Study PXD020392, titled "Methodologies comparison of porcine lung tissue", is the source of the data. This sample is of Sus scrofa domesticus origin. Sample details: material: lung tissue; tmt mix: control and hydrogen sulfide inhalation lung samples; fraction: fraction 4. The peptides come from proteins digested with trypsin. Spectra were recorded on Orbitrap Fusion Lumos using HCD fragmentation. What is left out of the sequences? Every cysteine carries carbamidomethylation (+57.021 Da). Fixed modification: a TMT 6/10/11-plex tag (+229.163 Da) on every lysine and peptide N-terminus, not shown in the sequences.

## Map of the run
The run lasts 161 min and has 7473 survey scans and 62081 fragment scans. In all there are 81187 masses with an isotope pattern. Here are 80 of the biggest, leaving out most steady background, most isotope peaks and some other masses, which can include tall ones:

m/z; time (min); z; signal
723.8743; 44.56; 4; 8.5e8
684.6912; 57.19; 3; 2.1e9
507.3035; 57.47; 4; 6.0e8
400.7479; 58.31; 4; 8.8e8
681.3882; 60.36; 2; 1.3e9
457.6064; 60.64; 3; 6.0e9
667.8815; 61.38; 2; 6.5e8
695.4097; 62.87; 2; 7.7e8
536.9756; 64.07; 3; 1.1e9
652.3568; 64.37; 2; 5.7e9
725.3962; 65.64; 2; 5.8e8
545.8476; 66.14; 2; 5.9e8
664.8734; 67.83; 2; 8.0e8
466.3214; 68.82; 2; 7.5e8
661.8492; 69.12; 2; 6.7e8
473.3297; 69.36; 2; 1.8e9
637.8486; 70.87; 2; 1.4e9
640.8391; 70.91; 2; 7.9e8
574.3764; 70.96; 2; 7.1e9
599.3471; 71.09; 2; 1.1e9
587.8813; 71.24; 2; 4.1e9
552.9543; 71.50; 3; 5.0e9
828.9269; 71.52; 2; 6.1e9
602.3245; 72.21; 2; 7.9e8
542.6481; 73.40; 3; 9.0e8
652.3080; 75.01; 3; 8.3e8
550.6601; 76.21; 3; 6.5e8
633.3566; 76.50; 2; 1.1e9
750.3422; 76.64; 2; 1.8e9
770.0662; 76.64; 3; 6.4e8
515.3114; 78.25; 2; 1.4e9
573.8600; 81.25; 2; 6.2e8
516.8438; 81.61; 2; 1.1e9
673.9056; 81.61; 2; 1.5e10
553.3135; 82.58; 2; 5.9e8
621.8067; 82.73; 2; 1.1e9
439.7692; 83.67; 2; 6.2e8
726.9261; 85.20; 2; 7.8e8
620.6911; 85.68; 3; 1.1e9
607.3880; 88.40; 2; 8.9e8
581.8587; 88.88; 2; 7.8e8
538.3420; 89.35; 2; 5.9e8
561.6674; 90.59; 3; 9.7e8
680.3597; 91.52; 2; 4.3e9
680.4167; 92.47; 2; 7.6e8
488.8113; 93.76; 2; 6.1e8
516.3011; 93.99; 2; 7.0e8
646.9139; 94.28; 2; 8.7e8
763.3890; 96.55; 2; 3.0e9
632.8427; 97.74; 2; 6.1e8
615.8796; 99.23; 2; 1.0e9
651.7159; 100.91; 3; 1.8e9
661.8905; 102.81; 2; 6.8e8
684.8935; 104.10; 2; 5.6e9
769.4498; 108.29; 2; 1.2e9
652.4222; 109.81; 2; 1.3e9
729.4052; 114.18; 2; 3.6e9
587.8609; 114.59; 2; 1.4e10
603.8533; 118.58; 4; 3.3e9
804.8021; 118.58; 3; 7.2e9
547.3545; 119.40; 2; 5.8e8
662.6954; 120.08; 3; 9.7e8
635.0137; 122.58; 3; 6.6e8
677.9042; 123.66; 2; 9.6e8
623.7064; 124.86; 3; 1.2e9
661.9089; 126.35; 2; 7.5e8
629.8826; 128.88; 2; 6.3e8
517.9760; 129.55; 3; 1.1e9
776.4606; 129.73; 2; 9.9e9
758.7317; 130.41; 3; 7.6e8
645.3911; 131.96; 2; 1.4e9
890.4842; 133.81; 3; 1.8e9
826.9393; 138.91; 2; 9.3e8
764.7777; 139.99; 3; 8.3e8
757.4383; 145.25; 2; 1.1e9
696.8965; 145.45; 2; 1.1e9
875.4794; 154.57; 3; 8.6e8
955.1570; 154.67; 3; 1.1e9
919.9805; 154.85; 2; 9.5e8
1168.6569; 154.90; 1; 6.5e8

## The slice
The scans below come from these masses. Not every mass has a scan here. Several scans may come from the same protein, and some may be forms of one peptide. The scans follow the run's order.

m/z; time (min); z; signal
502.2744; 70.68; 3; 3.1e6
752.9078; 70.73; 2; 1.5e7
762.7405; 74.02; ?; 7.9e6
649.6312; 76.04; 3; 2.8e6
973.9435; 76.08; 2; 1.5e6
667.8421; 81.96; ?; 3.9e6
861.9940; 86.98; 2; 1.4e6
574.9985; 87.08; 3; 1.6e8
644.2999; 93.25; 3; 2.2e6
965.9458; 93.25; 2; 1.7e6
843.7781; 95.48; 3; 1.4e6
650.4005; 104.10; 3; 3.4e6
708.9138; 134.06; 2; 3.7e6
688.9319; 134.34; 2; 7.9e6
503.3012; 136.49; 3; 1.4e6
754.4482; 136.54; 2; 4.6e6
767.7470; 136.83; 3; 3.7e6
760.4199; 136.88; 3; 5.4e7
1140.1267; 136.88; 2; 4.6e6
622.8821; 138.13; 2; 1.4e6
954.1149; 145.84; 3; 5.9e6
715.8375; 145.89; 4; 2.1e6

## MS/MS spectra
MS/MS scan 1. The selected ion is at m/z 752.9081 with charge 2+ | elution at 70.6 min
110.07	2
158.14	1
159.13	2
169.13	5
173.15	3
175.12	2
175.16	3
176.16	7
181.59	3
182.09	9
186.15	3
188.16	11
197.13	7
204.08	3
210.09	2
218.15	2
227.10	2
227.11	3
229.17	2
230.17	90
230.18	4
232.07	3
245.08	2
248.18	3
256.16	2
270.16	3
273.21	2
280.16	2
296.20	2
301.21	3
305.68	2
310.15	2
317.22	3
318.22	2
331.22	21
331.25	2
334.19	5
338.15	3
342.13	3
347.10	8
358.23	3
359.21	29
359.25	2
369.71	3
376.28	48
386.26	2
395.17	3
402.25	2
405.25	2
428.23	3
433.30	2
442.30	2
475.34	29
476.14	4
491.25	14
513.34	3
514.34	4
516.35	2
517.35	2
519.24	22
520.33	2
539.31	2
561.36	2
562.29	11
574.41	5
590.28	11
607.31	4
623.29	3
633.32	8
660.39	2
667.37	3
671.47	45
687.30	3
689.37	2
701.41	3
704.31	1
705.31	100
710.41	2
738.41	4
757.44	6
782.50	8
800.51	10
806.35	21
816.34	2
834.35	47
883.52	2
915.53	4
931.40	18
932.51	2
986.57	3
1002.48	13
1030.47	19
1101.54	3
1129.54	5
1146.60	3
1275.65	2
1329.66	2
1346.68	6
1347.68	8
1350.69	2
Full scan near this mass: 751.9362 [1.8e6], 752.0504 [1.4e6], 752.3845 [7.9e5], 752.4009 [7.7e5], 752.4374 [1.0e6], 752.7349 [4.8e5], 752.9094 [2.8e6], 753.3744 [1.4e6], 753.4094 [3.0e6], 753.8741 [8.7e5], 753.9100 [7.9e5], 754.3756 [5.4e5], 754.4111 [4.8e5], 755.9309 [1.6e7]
Possible identities:
1. ECADEPVVK (near certain, 99%)
Fragment annotation: 169.13 PV-28 internal, 197.13 PV internal, 204.08 CA-28 internal, 227.10 EP internal, 230.17 tag ion, 232.07 CA internal, 245.08 DE internal, 296.20 PVV internal, 331.22 a1, 342.13 DEP internal, 347.10 CAD internal, 359.21 b1, 359.25 y1-17, 376.28 y1, 475.34 y2, 476.14 CADE internal, 491.25 a2, 519.24 b2, 562.29 a3, 574.41 y3, 590.28 b3, 671.47 y4, 687.30 b4-18, 705.31 b4, 782.50 y5-18, 800.51 y5, 806.35 a5, 816.34 b5-18, 834.35 b5, 915.53 y6, 931.40 b6, 986.57 y7, 1002.48 a7, 1030.47 b7, 1101.54 a8, 1129.54 b8, 1146.60 y8

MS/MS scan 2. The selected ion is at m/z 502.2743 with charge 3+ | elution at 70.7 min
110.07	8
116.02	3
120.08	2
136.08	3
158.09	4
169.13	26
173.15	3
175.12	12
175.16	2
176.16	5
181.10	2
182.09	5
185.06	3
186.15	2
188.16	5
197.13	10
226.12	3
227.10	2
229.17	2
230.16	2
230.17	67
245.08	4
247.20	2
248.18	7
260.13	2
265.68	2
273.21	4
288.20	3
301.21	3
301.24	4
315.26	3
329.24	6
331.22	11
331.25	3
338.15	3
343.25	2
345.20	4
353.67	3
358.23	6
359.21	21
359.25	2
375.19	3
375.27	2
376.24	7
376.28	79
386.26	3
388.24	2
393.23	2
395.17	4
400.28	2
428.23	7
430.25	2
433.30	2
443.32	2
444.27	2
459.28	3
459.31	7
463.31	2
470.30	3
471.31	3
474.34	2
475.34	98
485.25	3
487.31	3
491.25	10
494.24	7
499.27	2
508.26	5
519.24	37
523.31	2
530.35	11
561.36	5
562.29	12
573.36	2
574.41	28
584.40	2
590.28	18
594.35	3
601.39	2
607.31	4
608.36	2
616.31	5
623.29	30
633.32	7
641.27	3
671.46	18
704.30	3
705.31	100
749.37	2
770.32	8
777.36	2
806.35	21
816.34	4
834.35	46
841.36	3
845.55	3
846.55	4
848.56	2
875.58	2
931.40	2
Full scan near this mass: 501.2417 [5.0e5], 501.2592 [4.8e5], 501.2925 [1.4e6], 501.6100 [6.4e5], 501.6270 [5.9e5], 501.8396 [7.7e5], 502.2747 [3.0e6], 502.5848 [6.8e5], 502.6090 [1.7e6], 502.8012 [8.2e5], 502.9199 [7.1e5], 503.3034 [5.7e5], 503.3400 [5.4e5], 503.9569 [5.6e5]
Same neutral mass as scan 1, at another charge and at about the same time. Shared peaks include that scan's b3, b4, b5, b6, y1, y2, y3 and y4.
Possible identities:
1. ECADEPVVK (near certain, 99%)
Fragment annotation: 169.13 PV-28 internal, 197.13 PV internal, 227.10 EP internal, 230.17 tag ion, 245.08 DE internal, 331.22 a1, 359.21 b1, 359.25 y1-17, 376.28 y1, 475.34 y2, 491.25 a2, 519.24 b2, 562.29 a3, 574.41 y3, 590.28 b3, 671.46 y4, 705.31 b4, 806.35 a5, 816.34 b5-18, 834.35 b5, 931.40 b6

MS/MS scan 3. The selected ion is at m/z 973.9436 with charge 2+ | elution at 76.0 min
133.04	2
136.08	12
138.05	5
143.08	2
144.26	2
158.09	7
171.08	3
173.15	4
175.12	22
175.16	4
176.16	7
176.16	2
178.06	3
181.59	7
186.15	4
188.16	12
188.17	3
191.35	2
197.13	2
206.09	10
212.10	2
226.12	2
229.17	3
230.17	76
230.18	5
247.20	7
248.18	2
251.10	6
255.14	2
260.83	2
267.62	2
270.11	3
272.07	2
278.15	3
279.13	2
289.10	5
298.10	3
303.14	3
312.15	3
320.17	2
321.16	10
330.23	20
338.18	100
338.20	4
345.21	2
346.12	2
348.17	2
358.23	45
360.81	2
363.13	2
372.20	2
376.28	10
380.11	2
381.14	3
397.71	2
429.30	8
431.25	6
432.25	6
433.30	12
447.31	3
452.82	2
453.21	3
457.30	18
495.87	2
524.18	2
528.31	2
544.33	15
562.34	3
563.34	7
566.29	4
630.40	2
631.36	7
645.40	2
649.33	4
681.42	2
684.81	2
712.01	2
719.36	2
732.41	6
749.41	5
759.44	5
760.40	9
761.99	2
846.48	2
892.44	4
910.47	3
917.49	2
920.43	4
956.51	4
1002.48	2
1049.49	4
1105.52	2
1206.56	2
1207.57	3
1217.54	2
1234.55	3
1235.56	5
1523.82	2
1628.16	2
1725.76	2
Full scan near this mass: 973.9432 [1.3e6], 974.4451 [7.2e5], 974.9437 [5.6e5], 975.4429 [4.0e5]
Possible identities:
1. QVSSECQGEM(+15.99)LDYR (near certain, 99%)
Fragment annotation: 133.04 imm(C(cam)), 136.08 imm(Y), 158.09 y1-17, 175.12 y1, 230.17 tag ion, 289.10 CQ internal, 320.17 y2-18, 321.16 y2-17, 330.23 a1, 338.18 y2, 346.12 CQG internal, 358.23 b1, 429.30 a2, 453.21 y3, 457.30 b2, 544.33 b3, 566.29 y4, 631.36 b4, 649.33 y5-64, 732.41 a5, 760.40 b5, 892.44 a6, 920.43 b6, 1105.52 b8, 1206.56 a9, 1207.57 a9 iso1, 1217.54 b9-17, 1234.55 b9

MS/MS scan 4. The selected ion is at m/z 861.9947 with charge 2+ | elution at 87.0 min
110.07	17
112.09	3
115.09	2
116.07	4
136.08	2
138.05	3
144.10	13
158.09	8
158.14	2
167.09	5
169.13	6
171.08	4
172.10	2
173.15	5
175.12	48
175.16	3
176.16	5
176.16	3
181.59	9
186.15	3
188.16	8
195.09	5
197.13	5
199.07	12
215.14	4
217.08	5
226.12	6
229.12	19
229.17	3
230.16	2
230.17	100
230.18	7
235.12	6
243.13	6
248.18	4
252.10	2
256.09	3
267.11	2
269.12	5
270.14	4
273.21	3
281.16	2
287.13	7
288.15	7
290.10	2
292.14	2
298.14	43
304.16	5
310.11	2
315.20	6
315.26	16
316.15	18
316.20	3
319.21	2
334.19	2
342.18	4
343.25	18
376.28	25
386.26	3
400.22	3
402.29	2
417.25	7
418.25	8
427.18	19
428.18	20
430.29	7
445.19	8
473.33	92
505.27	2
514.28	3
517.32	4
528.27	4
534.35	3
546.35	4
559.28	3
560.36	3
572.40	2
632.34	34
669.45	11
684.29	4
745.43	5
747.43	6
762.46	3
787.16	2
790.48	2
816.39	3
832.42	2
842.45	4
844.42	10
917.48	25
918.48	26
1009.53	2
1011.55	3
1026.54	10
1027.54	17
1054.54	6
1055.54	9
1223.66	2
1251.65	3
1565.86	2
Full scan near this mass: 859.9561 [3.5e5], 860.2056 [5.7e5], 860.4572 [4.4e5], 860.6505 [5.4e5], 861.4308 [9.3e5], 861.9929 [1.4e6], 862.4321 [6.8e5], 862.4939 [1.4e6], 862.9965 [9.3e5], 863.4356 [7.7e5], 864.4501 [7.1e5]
Possible identities:
1. ISSDLDGHPVPK (near certain, 99%)
Fragment annotation: 110.07 imm(H), 230.17 tag ion, 290.10 SSD internal, 292.14 GHP internal, 298.14 SDL-18 internal, 310.11 DGH internal, 315.26 a1, 316.15 SDL internal, 334.19 HPV internal, 343.25 b1, 376.28 y1, 402.29 a2, 430.29 b2, 473.33 y2, 517.32 b3, 572.40 y3, 632.34 b4, 669.45 y4, 745.43 b5, 842.45 b6-18, 917.48 b7, 918.48 b7 iso1, 1026.54 a8, 1054.54 b8

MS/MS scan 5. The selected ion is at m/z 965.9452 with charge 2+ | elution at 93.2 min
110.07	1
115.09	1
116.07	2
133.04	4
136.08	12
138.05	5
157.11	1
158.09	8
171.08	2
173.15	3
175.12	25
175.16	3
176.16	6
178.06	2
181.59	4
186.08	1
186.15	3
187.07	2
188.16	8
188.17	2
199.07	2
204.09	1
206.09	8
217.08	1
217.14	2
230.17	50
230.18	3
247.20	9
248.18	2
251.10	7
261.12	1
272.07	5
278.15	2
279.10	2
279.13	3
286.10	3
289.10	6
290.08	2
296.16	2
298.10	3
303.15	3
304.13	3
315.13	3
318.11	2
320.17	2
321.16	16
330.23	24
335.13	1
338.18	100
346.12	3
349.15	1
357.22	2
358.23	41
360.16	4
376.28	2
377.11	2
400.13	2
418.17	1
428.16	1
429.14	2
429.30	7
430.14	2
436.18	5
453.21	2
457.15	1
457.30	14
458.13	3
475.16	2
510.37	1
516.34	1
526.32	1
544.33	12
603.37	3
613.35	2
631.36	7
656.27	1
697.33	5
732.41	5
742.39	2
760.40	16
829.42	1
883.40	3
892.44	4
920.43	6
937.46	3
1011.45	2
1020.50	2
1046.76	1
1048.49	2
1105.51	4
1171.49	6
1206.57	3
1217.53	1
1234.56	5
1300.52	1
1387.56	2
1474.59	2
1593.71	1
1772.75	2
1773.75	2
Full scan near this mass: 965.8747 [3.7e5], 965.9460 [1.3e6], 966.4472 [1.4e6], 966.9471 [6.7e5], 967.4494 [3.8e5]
Relative to scan 3, the neutral mass is about 16.00 Da lighter. Recurring here: scan 3's b4, b5, b6, b8, b9, y1, y2 and y3.
Possible identities:
1. QVSSECQGEMLDYR (near certain, 99%)
Fragment annotation: 133.04 imm(C(cam)), 136.08 imm(Y), 157.11 y1-18, 158.09 y1-17, 175.12 y1, 187.07 GE internal, 199.07 SE-18 internal, 217.08 SE internal, 230.17 tag ion, 251.10 DY-28 internal, 272.07 EC-18 internal, 279.10 DY internal, 289.10 CQ internal, 290.08 EC internal, 315.13 QGE internal, 318.11 GEM internal, 320.17 y2-18, 321.16 y2-17, 330.23 a1, 338.18 y2, 346.12 CQG internal, 358.23 b1, 360.16 MLD internal, 377.11 SEC internal, 429.30 a2, 436.18 y3-17, 453.21 y3, 457.30 b2, 475.16 ECQG internal, 516.34 a3, 526.32 b3-18, 544.33 b3, 603.37 a4, 613.35 b4-18, 631.36 b4, 697.33 y5, 732.41 a5, 742.39 b5-18, 760.40 b5, 883.40 y7, 892.44 a6, 920.43 b6, 1011.45 y8, 1020.50 a7, 1048.49 b7, 1105.51 b8, 1171.49 y9, 1206.57 a9, 1217.53 b9-17, 1234.56 b9, 1300.52 y10, 1387.56 y11, 1474.59 y12, 1593.71 b12

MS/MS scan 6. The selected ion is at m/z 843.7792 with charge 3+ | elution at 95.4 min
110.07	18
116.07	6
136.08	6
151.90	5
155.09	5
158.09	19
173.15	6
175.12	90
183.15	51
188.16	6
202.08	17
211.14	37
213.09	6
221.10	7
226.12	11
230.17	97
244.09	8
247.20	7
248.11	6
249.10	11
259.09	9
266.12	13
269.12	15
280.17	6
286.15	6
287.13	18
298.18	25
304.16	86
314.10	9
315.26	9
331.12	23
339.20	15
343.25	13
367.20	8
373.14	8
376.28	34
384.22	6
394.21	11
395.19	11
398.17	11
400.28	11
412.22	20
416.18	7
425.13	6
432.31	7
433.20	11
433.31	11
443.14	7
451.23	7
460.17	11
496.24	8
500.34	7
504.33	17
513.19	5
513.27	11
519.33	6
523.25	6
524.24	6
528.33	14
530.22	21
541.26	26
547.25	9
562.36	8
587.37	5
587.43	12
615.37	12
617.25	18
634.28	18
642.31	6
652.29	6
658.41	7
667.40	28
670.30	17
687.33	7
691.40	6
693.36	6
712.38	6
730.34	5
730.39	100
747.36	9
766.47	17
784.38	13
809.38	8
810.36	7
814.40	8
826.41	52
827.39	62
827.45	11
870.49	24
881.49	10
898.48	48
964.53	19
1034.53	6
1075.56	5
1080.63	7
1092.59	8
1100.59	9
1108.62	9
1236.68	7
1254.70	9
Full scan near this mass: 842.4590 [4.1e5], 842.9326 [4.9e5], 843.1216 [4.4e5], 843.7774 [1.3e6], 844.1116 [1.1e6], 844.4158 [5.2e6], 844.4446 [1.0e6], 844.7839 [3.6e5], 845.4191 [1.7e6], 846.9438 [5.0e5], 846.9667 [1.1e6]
Possible identities:
1. LGQSDPAPLQHQM(+15.99)DVYQK (near certain, 99%)
Fragment annotation: 110.07 imm(H), 136.08 imm(Y), 230.17 tag ion, 315.26 a1, 331.12 QSD internal, 339.20 PLQ internal, 343.25 b1, 376.28 y1, 400.28 b2, 500.34 a3, 504.33 y2, 528.33 b3, 587.37 a4, 615.37 b4, 667.40 y3, 712.38 b5-18, 730.39 b5, 766.47 y4, 827.45 b6, 870.49 a7, 881.49 y5, 898.48 b7, 964.53 y6-64, 1080.63 a9, 1092.59 y7-64, 1108.62 b9, 1236.68 b10

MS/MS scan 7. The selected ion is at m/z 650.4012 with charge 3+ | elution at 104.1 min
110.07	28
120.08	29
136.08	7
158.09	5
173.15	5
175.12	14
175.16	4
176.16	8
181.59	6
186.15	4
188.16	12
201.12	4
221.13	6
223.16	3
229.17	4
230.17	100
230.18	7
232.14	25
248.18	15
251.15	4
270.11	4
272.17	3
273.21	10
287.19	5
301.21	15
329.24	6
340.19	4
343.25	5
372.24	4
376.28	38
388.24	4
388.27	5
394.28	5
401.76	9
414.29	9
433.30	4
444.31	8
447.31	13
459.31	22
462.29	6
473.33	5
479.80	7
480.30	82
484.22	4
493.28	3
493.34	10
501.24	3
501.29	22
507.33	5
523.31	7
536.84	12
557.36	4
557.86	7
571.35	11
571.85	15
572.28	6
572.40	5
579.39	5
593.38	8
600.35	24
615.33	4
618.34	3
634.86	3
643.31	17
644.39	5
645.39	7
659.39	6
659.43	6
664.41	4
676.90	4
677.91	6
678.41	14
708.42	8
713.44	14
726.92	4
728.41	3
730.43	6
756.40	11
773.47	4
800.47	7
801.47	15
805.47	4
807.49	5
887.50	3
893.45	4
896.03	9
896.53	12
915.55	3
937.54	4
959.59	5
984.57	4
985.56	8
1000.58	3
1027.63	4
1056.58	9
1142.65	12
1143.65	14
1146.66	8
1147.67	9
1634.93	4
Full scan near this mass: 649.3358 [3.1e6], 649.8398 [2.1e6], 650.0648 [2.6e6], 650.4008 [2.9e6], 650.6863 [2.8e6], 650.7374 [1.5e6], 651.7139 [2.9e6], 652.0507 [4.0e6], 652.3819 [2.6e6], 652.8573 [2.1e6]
Possible identities:
1. GTGKPLEVNFAK via the M+1 peak (very likely, 90%)
Fragment annotation: 120.08 imm(F), 230.17 tag ion, 287.19 b1, 376.28 y1, 388.24 b2, 401.76 b4^2+, 447.31 y2, 571.35 b7^2+, 571.85 b7^2+ iso1, 644.39 precursor-17^3+, 677.91 b9^2+, 678.41 b9^2+ iso1, 708.42 y4, 807.49 y5, 1146.66 y8, 1147.67 y8 iso1

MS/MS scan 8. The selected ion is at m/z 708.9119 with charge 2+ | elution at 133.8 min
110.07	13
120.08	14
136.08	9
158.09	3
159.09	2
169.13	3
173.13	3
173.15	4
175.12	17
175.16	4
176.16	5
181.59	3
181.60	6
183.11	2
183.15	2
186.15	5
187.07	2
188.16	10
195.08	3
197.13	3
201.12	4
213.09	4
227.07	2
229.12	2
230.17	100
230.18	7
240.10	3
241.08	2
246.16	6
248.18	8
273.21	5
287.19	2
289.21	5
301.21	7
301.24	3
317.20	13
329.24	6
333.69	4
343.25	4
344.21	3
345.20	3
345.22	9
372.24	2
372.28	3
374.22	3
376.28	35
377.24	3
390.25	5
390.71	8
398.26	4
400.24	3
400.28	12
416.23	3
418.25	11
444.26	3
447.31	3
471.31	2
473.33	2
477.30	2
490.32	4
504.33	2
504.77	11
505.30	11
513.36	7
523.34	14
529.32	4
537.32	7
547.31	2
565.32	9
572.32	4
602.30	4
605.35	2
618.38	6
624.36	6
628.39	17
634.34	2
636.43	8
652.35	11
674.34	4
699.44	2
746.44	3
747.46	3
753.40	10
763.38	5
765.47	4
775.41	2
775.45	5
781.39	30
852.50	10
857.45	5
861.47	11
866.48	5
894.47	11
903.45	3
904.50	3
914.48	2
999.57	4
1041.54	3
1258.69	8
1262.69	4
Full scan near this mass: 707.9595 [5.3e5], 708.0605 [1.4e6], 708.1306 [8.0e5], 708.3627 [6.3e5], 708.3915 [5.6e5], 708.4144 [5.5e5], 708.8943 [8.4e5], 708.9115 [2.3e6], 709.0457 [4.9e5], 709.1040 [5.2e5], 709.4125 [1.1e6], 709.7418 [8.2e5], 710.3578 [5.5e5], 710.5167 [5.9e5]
Possible identities:
1. STFSELFK (very likely, 95%)
Fragment annotation: 120.08 imm(F), 230.17 tag ion, 289.21 a1, 317.20 b1, 376.28 y1, 390.25 a2, 400.24 b2-18, 418.25 b2, 523.34 y2, 537.32 a3, 547.31 b3-18, 565.32 b3, 624.36 a4, 634.34 b4-18, 636.43 y3, 652.35 b4, 747.46 y4-18, 753.40 a5, 763.38 b5-18, 765.47 y4, 781.39 b5, 852.50 y5, 866.48 a6, 894.47 b6, 999.57 y6, 1041.54 b7

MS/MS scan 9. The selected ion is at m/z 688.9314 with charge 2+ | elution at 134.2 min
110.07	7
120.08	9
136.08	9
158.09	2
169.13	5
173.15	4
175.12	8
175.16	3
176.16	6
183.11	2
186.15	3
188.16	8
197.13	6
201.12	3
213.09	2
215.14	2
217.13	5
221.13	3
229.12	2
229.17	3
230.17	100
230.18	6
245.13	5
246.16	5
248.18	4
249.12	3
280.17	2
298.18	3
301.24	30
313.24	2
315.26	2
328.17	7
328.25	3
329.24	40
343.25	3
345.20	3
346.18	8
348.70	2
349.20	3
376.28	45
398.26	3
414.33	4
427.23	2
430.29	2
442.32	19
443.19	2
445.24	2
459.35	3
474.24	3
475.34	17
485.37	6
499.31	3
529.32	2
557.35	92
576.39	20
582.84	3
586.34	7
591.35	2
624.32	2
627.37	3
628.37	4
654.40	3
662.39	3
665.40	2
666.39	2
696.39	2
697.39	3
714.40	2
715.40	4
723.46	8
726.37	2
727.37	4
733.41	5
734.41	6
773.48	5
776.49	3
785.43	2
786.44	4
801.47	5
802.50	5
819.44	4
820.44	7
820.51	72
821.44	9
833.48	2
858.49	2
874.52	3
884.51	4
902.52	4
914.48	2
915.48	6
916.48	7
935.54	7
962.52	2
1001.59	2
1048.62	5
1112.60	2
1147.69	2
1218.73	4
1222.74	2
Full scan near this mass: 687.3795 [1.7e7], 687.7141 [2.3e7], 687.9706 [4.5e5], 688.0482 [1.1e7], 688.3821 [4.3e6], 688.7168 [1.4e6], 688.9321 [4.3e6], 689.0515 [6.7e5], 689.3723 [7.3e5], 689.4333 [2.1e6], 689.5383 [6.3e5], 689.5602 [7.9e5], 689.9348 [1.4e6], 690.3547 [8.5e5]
Possible identities:
1. VLDPFTVK (near certain, 99%)
Fragment annotation: 120.08 imm(F), 183.11 TV-18 internal, 201.12 TV internal, 213.09 DP internal, 217.13 PF-28 internal, 221.13 FT-28 internal, 229.12 LD internal, 230.17 tag ion, 245.13 PF internal, 249.12 FT internal, 301.24 a1, 328.17 PFT-18 internal, 329.24 b1, 346.18 PFT internal, 376.28 y1, 414.33 a2, 442.32 b2, 445.24 PFTV internal, 475.34 y2, 557.35 b3, 576.39 y3, 654.40 b4, 723.46 y4, 773.48 a5, 801.47 b5, 802.50 y5-18, 820.51 y5, 874.52 a6, 884.51 b6-18, 902.52 b6, 935.54 y6, 1001.59 b7, 1048.62 y7

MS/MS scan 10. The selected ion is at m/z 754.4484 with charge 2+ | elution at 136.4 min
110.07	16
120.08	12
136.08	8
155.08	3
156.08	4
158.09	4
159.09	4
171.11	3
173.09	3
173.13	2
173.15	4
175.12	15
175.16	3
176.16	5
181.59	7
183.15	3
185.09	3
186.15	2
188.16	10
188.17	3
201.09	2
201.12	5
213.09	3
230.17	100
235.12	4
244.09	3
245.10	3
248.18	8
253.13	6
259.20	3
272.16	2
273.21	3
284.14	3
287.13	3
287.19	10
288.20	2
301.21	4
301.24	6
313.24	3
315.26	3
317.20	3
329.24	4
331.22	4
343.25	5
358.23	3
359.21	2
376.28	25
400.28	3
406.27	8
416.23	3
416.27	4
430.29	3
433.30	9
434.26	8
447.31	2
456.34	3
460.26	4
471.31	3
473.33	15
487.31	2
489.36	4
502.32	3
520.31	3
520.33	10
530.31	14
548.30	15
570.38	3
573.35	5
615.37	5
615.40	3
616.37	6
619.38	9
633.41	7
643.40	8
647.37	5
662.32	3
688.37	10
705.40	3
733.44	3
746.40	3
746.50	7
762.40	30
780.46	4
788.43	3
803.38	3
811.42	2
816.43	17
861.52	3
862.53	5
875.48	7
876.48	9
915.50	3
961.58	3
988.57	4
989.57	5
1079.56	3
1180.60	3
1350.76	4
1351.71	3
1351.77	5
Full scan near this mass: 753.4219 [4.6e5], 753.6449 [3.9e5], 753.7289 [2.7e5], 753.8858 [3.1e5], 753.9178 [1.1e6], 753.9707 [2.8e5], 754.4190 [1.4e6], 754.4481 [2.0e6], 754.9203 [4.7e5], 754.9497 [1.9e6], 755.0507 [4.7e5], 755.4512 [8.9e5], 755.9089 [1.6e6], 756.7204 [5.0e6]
Possible identities:
1. GFNVDLLSGK (near certain, 99%)
Fragment annotation: 120.08 imm(F), 230.17 tag ion, 259.20 a1, 287.19 b1, 376.28 y1, 406.27 a2, 416.27 y2-17, 433.30 y2, 434.26 b2, 502.32 y3-18, 520.31 a3, 520.33 y3, 548.30 b3, 615.40 y4-18, 619.38 a4, 633.41 y4, 647.37 b4, 746.50 y5, 762.40 b5, 861.52 y6, 875.48 b6, 988.57 b7, 989.57 b7 iso1

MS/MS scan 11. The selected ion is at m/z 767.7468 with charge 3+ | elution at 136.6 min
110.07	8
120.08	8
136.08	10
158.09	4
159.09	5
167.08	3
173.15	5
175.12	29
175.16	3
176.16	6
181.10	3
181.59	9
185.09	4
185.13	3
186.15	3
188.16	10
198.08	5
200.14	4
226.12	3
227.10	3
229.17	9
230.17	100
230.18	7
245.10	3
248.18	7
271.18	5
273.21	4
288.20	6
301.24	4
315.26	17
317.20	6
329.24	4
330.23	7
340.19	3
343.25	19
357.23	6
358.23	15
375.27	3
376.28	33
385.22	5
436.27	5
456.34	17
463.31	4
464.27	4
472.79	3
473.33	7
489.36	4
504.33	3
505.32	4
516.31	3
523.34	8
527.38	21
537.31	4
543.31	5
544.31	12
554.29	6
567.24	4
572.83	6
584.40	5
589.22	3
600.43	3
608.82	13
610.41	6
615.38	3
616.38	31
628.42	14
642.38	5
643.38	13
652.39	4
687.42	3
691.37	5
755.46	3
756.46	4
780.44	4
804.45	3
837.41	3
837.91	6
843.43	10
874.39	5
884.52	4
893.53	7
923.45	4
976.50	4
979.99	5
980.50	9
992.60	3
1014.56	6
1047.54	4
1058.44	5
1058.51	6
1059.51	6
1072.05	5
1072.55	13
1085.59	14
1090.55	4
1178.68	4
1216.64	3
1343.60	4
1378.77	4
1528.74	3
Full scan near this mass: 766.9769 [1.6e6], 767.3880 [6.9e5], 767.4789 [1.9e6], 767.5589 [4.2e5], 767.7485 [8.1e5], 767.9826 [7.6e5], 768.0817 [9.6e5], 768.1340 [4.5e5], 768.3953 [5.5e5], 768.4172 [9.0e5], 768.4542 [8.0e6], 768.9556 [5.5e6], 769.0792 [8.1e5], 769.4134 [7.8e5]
Possible identities:
1. ILATPPQEDAPSVDITNIR + a sodium ion in place of a proton (+21.982 Da) (site open) (very likely, 90%)
Fragment annotation: 158.09 y1-17, 175.12 y1, 230.17 tag ion, 271.18 y2-17, 288.20 y2, 315.26 a1, 343.25 b1, 385.22 y3-17, 456.34 b2, 527.38 b3, 543.31 y10^2+, 589.22 PPQED(+21.98) internal, 600.43 a4, 610.41 b4-18, 616.38 y5, 628.42 b4, 837.41 y15^2+, 837.91 y15^2+ iso1, 923.45 y17^2+, 979.99 y18^2+, 980.50 y18^2+ iso1, 1014.56 y9, 1085.59 y10, 1216.64 b9

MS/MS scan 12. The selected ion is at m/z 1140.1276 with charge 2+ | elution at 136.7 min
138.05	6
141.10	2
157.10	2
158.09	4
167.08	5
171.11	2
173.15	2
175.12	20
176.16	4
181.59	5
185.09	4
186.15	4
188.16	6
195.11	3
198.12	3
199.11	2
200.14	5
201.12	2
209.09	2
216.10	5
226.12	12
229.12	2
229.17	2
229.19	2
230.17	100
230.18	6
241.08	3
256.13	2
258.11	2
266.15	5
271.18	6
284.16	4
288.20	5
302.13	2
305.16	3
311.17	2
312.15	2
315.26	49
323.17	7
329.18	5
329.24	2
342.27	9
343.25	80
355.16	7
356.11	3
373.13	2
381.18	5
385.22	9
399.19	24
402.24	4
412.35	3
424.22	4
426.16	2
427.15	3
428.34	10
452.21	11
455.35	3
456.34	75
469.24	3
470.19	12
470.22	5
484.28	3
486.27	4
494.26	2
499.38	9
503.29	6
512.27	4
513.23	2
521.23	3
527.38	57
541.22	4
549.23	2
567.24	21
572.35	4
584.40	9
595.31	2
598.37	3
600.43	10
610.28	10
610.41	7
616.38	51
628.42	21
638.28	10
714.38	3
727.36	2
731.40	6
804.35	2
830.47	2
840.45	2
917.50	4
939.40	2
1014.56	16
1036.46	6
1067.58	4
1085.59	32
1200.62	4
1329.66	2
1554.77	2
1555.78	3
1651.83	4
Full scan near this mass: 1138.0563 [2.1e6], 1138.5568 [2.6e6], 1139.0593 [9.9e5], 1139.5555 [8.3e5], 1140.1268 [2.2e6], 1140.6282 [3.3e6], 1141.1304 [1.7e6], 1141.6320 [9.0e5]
Against scan 11, this peptide measures about 21.98 Da lighter. Shared peaks include that scan's b2, b3, b4, y1, y2, y5, y9 and y10.
Possible identities:
1. ILATPPQEDAPSVDITNIR (near certain, 99%)
Fragment annotation: 157.10 PS-28 internal, 158.09 y1-17, 167.08 PS-18 internal, 171.11 TP-28 internal, 175.12 y1, 185.09 PS internal, 195.11 PP internal, 198.12 PQ-28 internal, 199.11 TP internal, 201.12 DI-28 internal, 216.10 TN internal, 226.12 PQ internal, 229.12 DI internal, 230.17 tag ion, 256.13 APS internal, 258.11 QE internal, 266.15 PSV-18 internal, 271.18 y2-17, 284.16 PSV internal, 288.20 y2, 302.13 SVD internal, 311.17 ITN-18 internal, 315.26 a1, 323.17 PPQ internal, 329.18 ITN internal, 343.25 b1, 355.16 PQE internal, 373.13 QED internal, 385.22 y3-17, 399.19 PSVD internal, 402.24 y3, 424.22 TPPQ internal, 428.34 a2, 452.21 PPQE internal, 456.34 b2, 470.19 PQED internal, 486.27 y4-17, 499.38 a3, 503.29 y4, 512.27 PSVDI internal, 527.38 b3, 541.22 PQEDA internal, 567.24 PPQED internal, 598.37 y5-18, 600.43 a4, 610.41 b4-18, 616.38 y5, 628.42 b4, 638.28 PPQEDA internal, 714.38 y6-17, 731.40 y6, 830.47 y7, 917.50 y8, 1014.56 y9, 1067.58 y10-18, 1085.59 y10, 1200.62 y11, 1329.66 y12, 1554.77 y14, 1555.78 y14 iso1, 1651.83 y15

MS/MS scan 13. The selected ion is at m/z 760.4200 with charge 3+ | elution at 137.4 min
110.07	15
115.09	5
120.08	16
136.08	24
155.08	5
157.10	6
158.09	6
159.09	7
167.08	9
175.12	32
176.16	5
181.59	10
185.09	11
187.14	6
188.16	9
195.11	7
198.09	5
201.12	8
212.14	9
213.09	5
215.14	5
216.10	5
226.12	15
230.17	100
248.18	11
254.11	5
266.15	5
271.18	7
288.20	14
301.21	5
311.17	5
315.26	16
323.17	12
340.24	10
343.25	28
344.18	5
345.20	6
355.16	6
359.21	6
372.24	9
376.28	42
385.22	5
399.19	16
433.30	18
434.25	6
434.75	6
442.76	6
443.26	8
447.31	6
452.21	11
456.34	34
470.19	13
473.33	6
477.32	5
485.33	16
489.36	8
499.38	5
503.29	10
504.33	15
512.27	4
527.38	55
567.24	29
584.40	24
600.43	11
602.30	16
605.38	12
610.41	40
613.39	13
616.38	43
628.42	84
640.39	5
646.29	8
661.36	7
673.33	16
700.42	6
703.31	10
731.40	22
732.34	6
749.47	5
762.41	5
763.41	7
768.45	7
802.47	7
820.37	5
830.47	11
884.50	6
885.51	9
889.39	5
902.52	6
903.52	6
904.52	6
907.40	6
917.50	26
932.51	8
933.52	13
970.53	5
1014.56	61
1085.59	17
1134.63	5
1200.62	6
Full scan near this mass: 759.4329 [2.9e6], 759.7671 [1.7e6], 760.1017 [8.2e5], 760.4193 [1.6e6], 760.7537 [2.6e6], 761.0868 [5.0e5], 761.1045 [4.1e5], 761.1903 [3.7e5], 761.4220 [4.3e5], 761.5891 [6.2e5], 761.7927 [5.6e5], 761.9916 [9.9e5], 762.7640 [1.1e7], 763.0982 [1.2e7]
The same neutral mass as scan 12, at another charge. Recurring here: scan 12's y4, y5, y6, y7, y8, y9, y10 and y11.
Possible identities:
1. ILATPPQEDAPSVDITNIR (near certain, 99%)
Fragment annotation: 158.09 y1-17, 175.12 y1, 230.17 tag ion, 271.18 y2-17, 288.20 y2, 315.26 a1, 323.17 PPQ internal, 343.25 b1, 355.16 PQE internal, 385.22 y3-17, 399.19 PSVD internal, 452.21 PPQE internal, 456.34 b2, 470.19 PQED internal, 499.38 a3, 503.29 y4, 512.27 PSVDI internal, 527.38 b3, 567.24 PPQED internal, 600.43 a4, 610.41 b4-18, 616.38 y5, 628.42 b4, 731.40 y6, 830.47 y7, 917.50 y8, 1014.56 y9, 1085.59 y10, 1200.62 y11
Looks chimeric with: AALQSTTLQSLGLTGGSATIR, charge 3, m/z 759.10; its peaks: 372.24 b2, 485.33 b3, 613.39 b4, 661.36 y7, 700.42 b5, 762.41 y8, 902.52 b7, 932.51 y10

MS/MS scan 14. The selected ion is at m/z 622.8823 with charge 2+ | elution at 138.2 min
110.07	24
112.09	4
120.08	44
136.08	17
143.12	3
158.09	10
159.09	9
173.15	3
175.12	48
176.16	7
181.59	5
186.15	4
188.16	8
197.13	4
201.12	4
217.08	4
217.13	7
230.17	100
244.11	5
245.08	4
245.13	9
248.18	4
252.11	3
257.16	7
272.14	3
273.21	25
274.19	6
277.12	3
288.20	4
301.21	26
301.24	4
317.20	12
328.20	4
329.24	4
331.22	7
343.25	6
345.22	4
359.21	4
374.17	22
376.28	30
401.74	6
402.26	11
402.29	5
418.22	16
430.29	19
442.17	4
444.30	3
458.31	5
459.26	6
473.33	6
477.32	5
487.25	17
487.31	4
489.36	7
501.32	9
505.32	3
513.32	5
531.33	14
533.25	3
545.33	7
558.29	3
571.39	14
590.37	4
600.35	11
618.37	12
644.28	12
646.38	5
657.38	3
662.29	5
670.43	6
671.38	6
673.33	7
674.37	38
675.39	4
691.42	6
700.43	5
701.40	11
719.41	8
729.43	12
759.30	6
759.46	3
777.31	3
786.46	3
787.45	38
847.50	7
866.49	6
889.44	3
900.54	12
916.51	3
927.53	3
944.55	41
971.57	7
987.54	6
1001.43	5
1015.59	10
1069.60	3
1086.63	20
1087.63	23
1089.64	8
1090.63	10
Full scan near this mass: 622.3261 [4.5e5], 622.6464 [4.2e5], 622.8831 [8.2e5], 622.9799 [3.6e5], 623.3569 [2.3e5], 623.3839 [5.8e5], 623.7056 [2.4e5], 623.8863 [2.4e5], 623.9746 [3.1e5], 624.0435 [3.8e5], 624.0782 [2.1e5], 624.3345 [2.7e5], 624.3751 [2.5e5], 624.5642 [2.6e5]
Possible identities:
1. APFELLAVR (near certain, 99%)
Fragment annotation: 112.09 imm(R-17), 120.08 imm(F), 158.09 y1-17, 175.12 y1, 230.17 tag ion, 257.16 y2-17, 273.21 a1, 274.19 y2, 301.21 b1, 328.20 y3-17, 345.22 y3, 374.17 PFE internal, 458.31 y4, 487.25 PFEL internal, 545.33 b3, 571.39 y5, 646.38 a4, 671.38 PFELLA internal, 674.37 b4, 700.43 y6, 759.46 a5, 787.45 b5, 847.50 y7, 900.54 b6, 927.53 y8-17, 944.55 y8, 971.57 b7

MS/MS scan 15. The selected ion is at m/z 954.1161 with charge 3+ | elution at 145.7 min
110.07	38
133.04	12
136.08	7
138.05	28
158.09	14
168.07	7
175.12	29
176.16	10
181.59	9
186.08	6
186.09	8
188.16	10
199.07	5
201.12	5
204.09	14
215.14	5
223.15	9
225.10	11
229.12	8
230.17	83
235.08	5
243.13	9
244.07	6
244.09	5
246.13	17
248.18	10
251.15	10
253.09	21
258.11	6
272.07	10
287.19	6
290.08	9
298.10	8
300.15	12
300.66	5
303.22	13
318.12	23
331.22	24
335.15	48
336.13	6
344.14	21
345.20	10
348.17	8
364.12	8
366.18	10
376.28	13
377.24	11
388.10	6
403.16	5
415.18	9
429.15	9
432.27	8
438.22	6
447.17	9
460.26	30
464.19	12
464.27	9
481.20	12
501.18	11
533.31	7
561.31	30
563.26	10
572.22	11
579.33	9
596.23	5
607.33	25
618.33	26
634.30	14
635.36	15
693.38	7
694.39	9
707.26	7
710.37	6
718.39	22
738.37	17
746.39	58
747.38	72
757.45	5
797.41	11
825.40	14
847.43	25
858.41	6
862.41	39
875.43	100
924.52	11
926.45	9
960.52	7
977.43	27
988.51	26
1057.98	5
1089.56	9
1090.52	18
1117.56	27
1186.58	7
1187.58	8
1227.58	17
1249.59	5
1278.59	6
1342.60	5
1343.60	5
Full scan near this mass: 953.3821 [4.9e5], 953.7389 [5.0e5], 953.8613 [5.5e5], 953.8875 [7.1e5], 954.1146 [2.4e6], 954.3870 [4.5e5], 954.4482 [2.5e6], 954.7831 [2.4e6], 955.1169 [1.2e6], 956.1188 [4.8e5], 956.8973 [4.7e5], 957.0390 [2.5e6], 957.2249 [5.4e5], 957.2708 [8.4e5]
Possible identities:
1. TETGQELECLQDHLDDLAVECR (near certain, 99%)
Fragment annotation: 110.07 imm(H), 133.04 imm(C(cam)), 158.09 y1-17, 175.12 y1, 186.09 GQ internal, 201.12 LD-28 internal, 215.14 EL-28 internal, 223.15 HL-28 internal, 225.10 DH-28 internal, 229.12 LD internal, 230.17 tag ion, 243.13 EL internal, 244.09 QD internal, 251.15 HL internal, 253.09 DH internal, 258.11 QE internal, 272.07 EC-18 internal, 290.08 EC internal, 300.15 DLA internal, 303.22 a1, 318.12 y2-17, 331.22 b1, 335.15 y2, 344.14 LDD internal, 366.18 DHL internal, 403.16 LEC internal, 415.18 DDLA internal, 432.27 a2, 447.17 y3-17, 460.26 b2, 464.19 y3, 481.20 DHLD internal, 533.31 a3, 561.31 b3, 563.26 y4, 618.33 b4, 634.30 y5, 718.39 a5, 746.39 b5, 747.38 y6, 847.43 a6, 858.41 b6-17, 862.41 y7, 875.43 b6, 960.52 a7, 977.43 y8, 988.51 b7, 1057.98 y17^2+, 1089.56 a8, 1090.52 y9, 1117.56 b8, 1227.58 y10, 1342.60 y11, 1343.60 b21^2+

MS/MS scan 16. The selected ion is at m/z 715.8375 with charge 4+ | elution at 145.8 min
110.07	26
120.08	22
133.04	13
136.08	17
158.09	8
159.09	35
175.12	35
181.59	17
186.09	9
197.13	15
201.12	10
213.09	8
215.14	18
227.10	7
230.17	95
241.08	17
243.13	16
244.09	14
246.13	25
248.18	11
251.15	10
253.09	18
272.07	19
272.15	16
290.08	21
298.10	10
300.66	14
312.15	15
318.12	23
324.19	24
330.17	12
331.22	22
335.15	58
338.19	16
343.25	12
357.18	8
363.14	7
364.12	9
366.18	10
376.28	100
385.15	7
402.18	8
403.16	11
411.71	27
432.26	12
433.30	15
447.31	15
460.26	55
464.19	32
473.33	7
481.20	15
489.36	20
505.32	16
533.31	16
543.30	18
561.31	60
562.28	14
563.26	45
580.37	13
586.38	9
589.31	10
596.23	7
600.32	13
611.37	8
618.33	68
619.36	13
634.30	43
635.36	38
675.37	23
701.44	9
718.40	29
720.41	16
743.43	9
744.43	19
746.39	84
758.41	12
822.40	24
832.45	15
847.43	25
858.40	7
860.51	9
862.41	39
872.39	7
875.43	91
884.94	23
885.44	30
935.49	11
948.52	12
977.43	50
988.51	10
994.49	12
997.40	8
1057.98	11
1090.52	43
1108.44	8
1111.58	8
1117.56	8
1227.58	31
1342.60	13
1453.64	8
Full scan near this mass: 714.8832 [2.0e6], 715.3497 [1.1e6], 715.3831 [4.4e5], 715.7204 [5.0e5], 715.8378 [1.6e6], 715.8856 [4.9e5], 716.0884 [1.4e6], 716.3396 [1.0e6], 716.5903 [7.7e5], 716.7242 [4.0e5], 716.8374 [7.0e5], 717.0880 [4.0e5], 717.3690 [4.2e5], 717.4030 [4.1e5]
Same neutral mass as scan 15, at another charge and at about the same time. Shared peaks include that scan's y4, y5, y7, y8, y9, y10, y11 and y17^2+.
Possible identities:
1. TETGQELECLQDHLDDLAVECR (near certain, 99%)
Fragment annotation: 110.07 imm(H), 133.04 imm(C(cam)), 158.09 y1-17, 175.12 y1, 186.09 GQ internal, 215.14 EL-28 internal, 230.17 tag ion, 243.13 EL internal, 244.09 QD internal, 251.15 HL internal, 253.09 DH internal, 272.07 EC-18 internal, 290.08 EC internal, 318.12 y2-17, 331.22 b1, 335.15 y2, 357.18 LQD internal, 366.18 DHL internal, 385.15 LEC-18 internal, 402.18 CLQ internal, 403.16 LEC internal, 432.26 a2, 460.26 b2, 464.19 y3, 481.20 DHLD internal, 533.31 a3, 543.30 b3-18, 561.31 b3, 563.26 y4, 600.32 b4-18, 618.33 b4, 634.30 y5, 718.40 a5, 746.39 b5, 847.43 a6, 858.40 b6-17, 862.41 y7, 872.39 y14^2+, 875.43 b6, 977.43 y8, 988.51 b7, 1057.98 y17^2+, 1090.52 y9, 1117.56 b8, 1227.58 y10, 1342.60 y11, 1453.64 y12-17

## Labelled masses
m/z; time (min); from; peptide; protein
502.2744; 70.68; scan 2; ECADEPVVK; GLG1
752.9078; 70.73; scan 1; ECADEPVVK; GLG1
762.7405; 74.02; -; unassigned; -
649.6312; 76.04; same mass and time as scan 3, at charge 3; QVSSECQGEM(+15.99)LDYR; GLG1
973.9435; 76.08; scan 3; QVSSECQGEM(+15.99)LDYR; GLG1
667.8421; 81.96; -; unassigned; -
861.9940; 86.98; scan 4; ISSDLDGHPVPK; TKT
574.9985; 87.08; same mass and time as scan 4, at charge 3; ISSDLDGHPVPK; TKT
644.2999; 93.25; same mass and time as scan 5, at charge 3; QVSSECQGEMLDYR; GLG1
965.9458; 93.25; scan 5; QVSSECQGEMLDYR; GLG1
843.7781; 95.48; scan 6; LGQSDPAPLQHQM(+15.99)DVYQK; TKT
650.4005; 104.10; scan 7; GTGKPLEVNFAK via the M+1 peak; Laminin subunit alpha-2 (A0A8D1AS40)
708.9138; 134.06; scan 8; STFSELFK; TKT
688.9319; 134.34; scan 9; VLDPFTVK; TKT
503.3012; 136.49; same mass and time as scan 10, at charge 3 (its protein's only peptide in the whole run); GFNVDLLSGK; LGALS8 (rests on one peptide)
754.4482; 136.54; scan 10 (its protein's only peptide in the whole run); GFNVDLLSGK; LGALS8 (rests on one peptide)
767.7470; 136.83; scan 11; ILATPPQEDAPSVDITNIR with a sodium ion in place of a proton (+21.982 Da); the site is not settled; TKT
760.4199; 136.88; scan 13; ILATPPQEDAPSVDITNIR; TKT
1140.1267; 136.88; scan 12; ILATPPQEDAPSVDITNIR; TKT
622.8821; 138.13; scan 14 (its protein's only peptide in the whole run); APFELLAVR; F-box/LRR-repeat protein 8 (A0A4X1UPK4) (rests on one peptide)
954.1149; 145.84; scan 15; TETGQELECLQDHLDDLAVECR; GLG1
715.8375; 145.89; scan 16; TETGQELECLQDHLDDLAVECR; GLG1

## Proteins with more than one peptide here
- Scans 1, 2, 3, 5, 15 and 16: 3 peptides of Golgi apparatus protein 1 (GLG1, A0A0B8RVW2). These scans cover residues 188-196, 413-426 and 650-671 of its 1178 residues.
- Scans 4, 6, 8, 9, 11, 12 and 13: 5 peptides of Transketolase (TKT, A0A8D2BKD7). These scans cover residues 215-226, 299-316, 396-414, 457-464 and 643-650 of its 735 residues.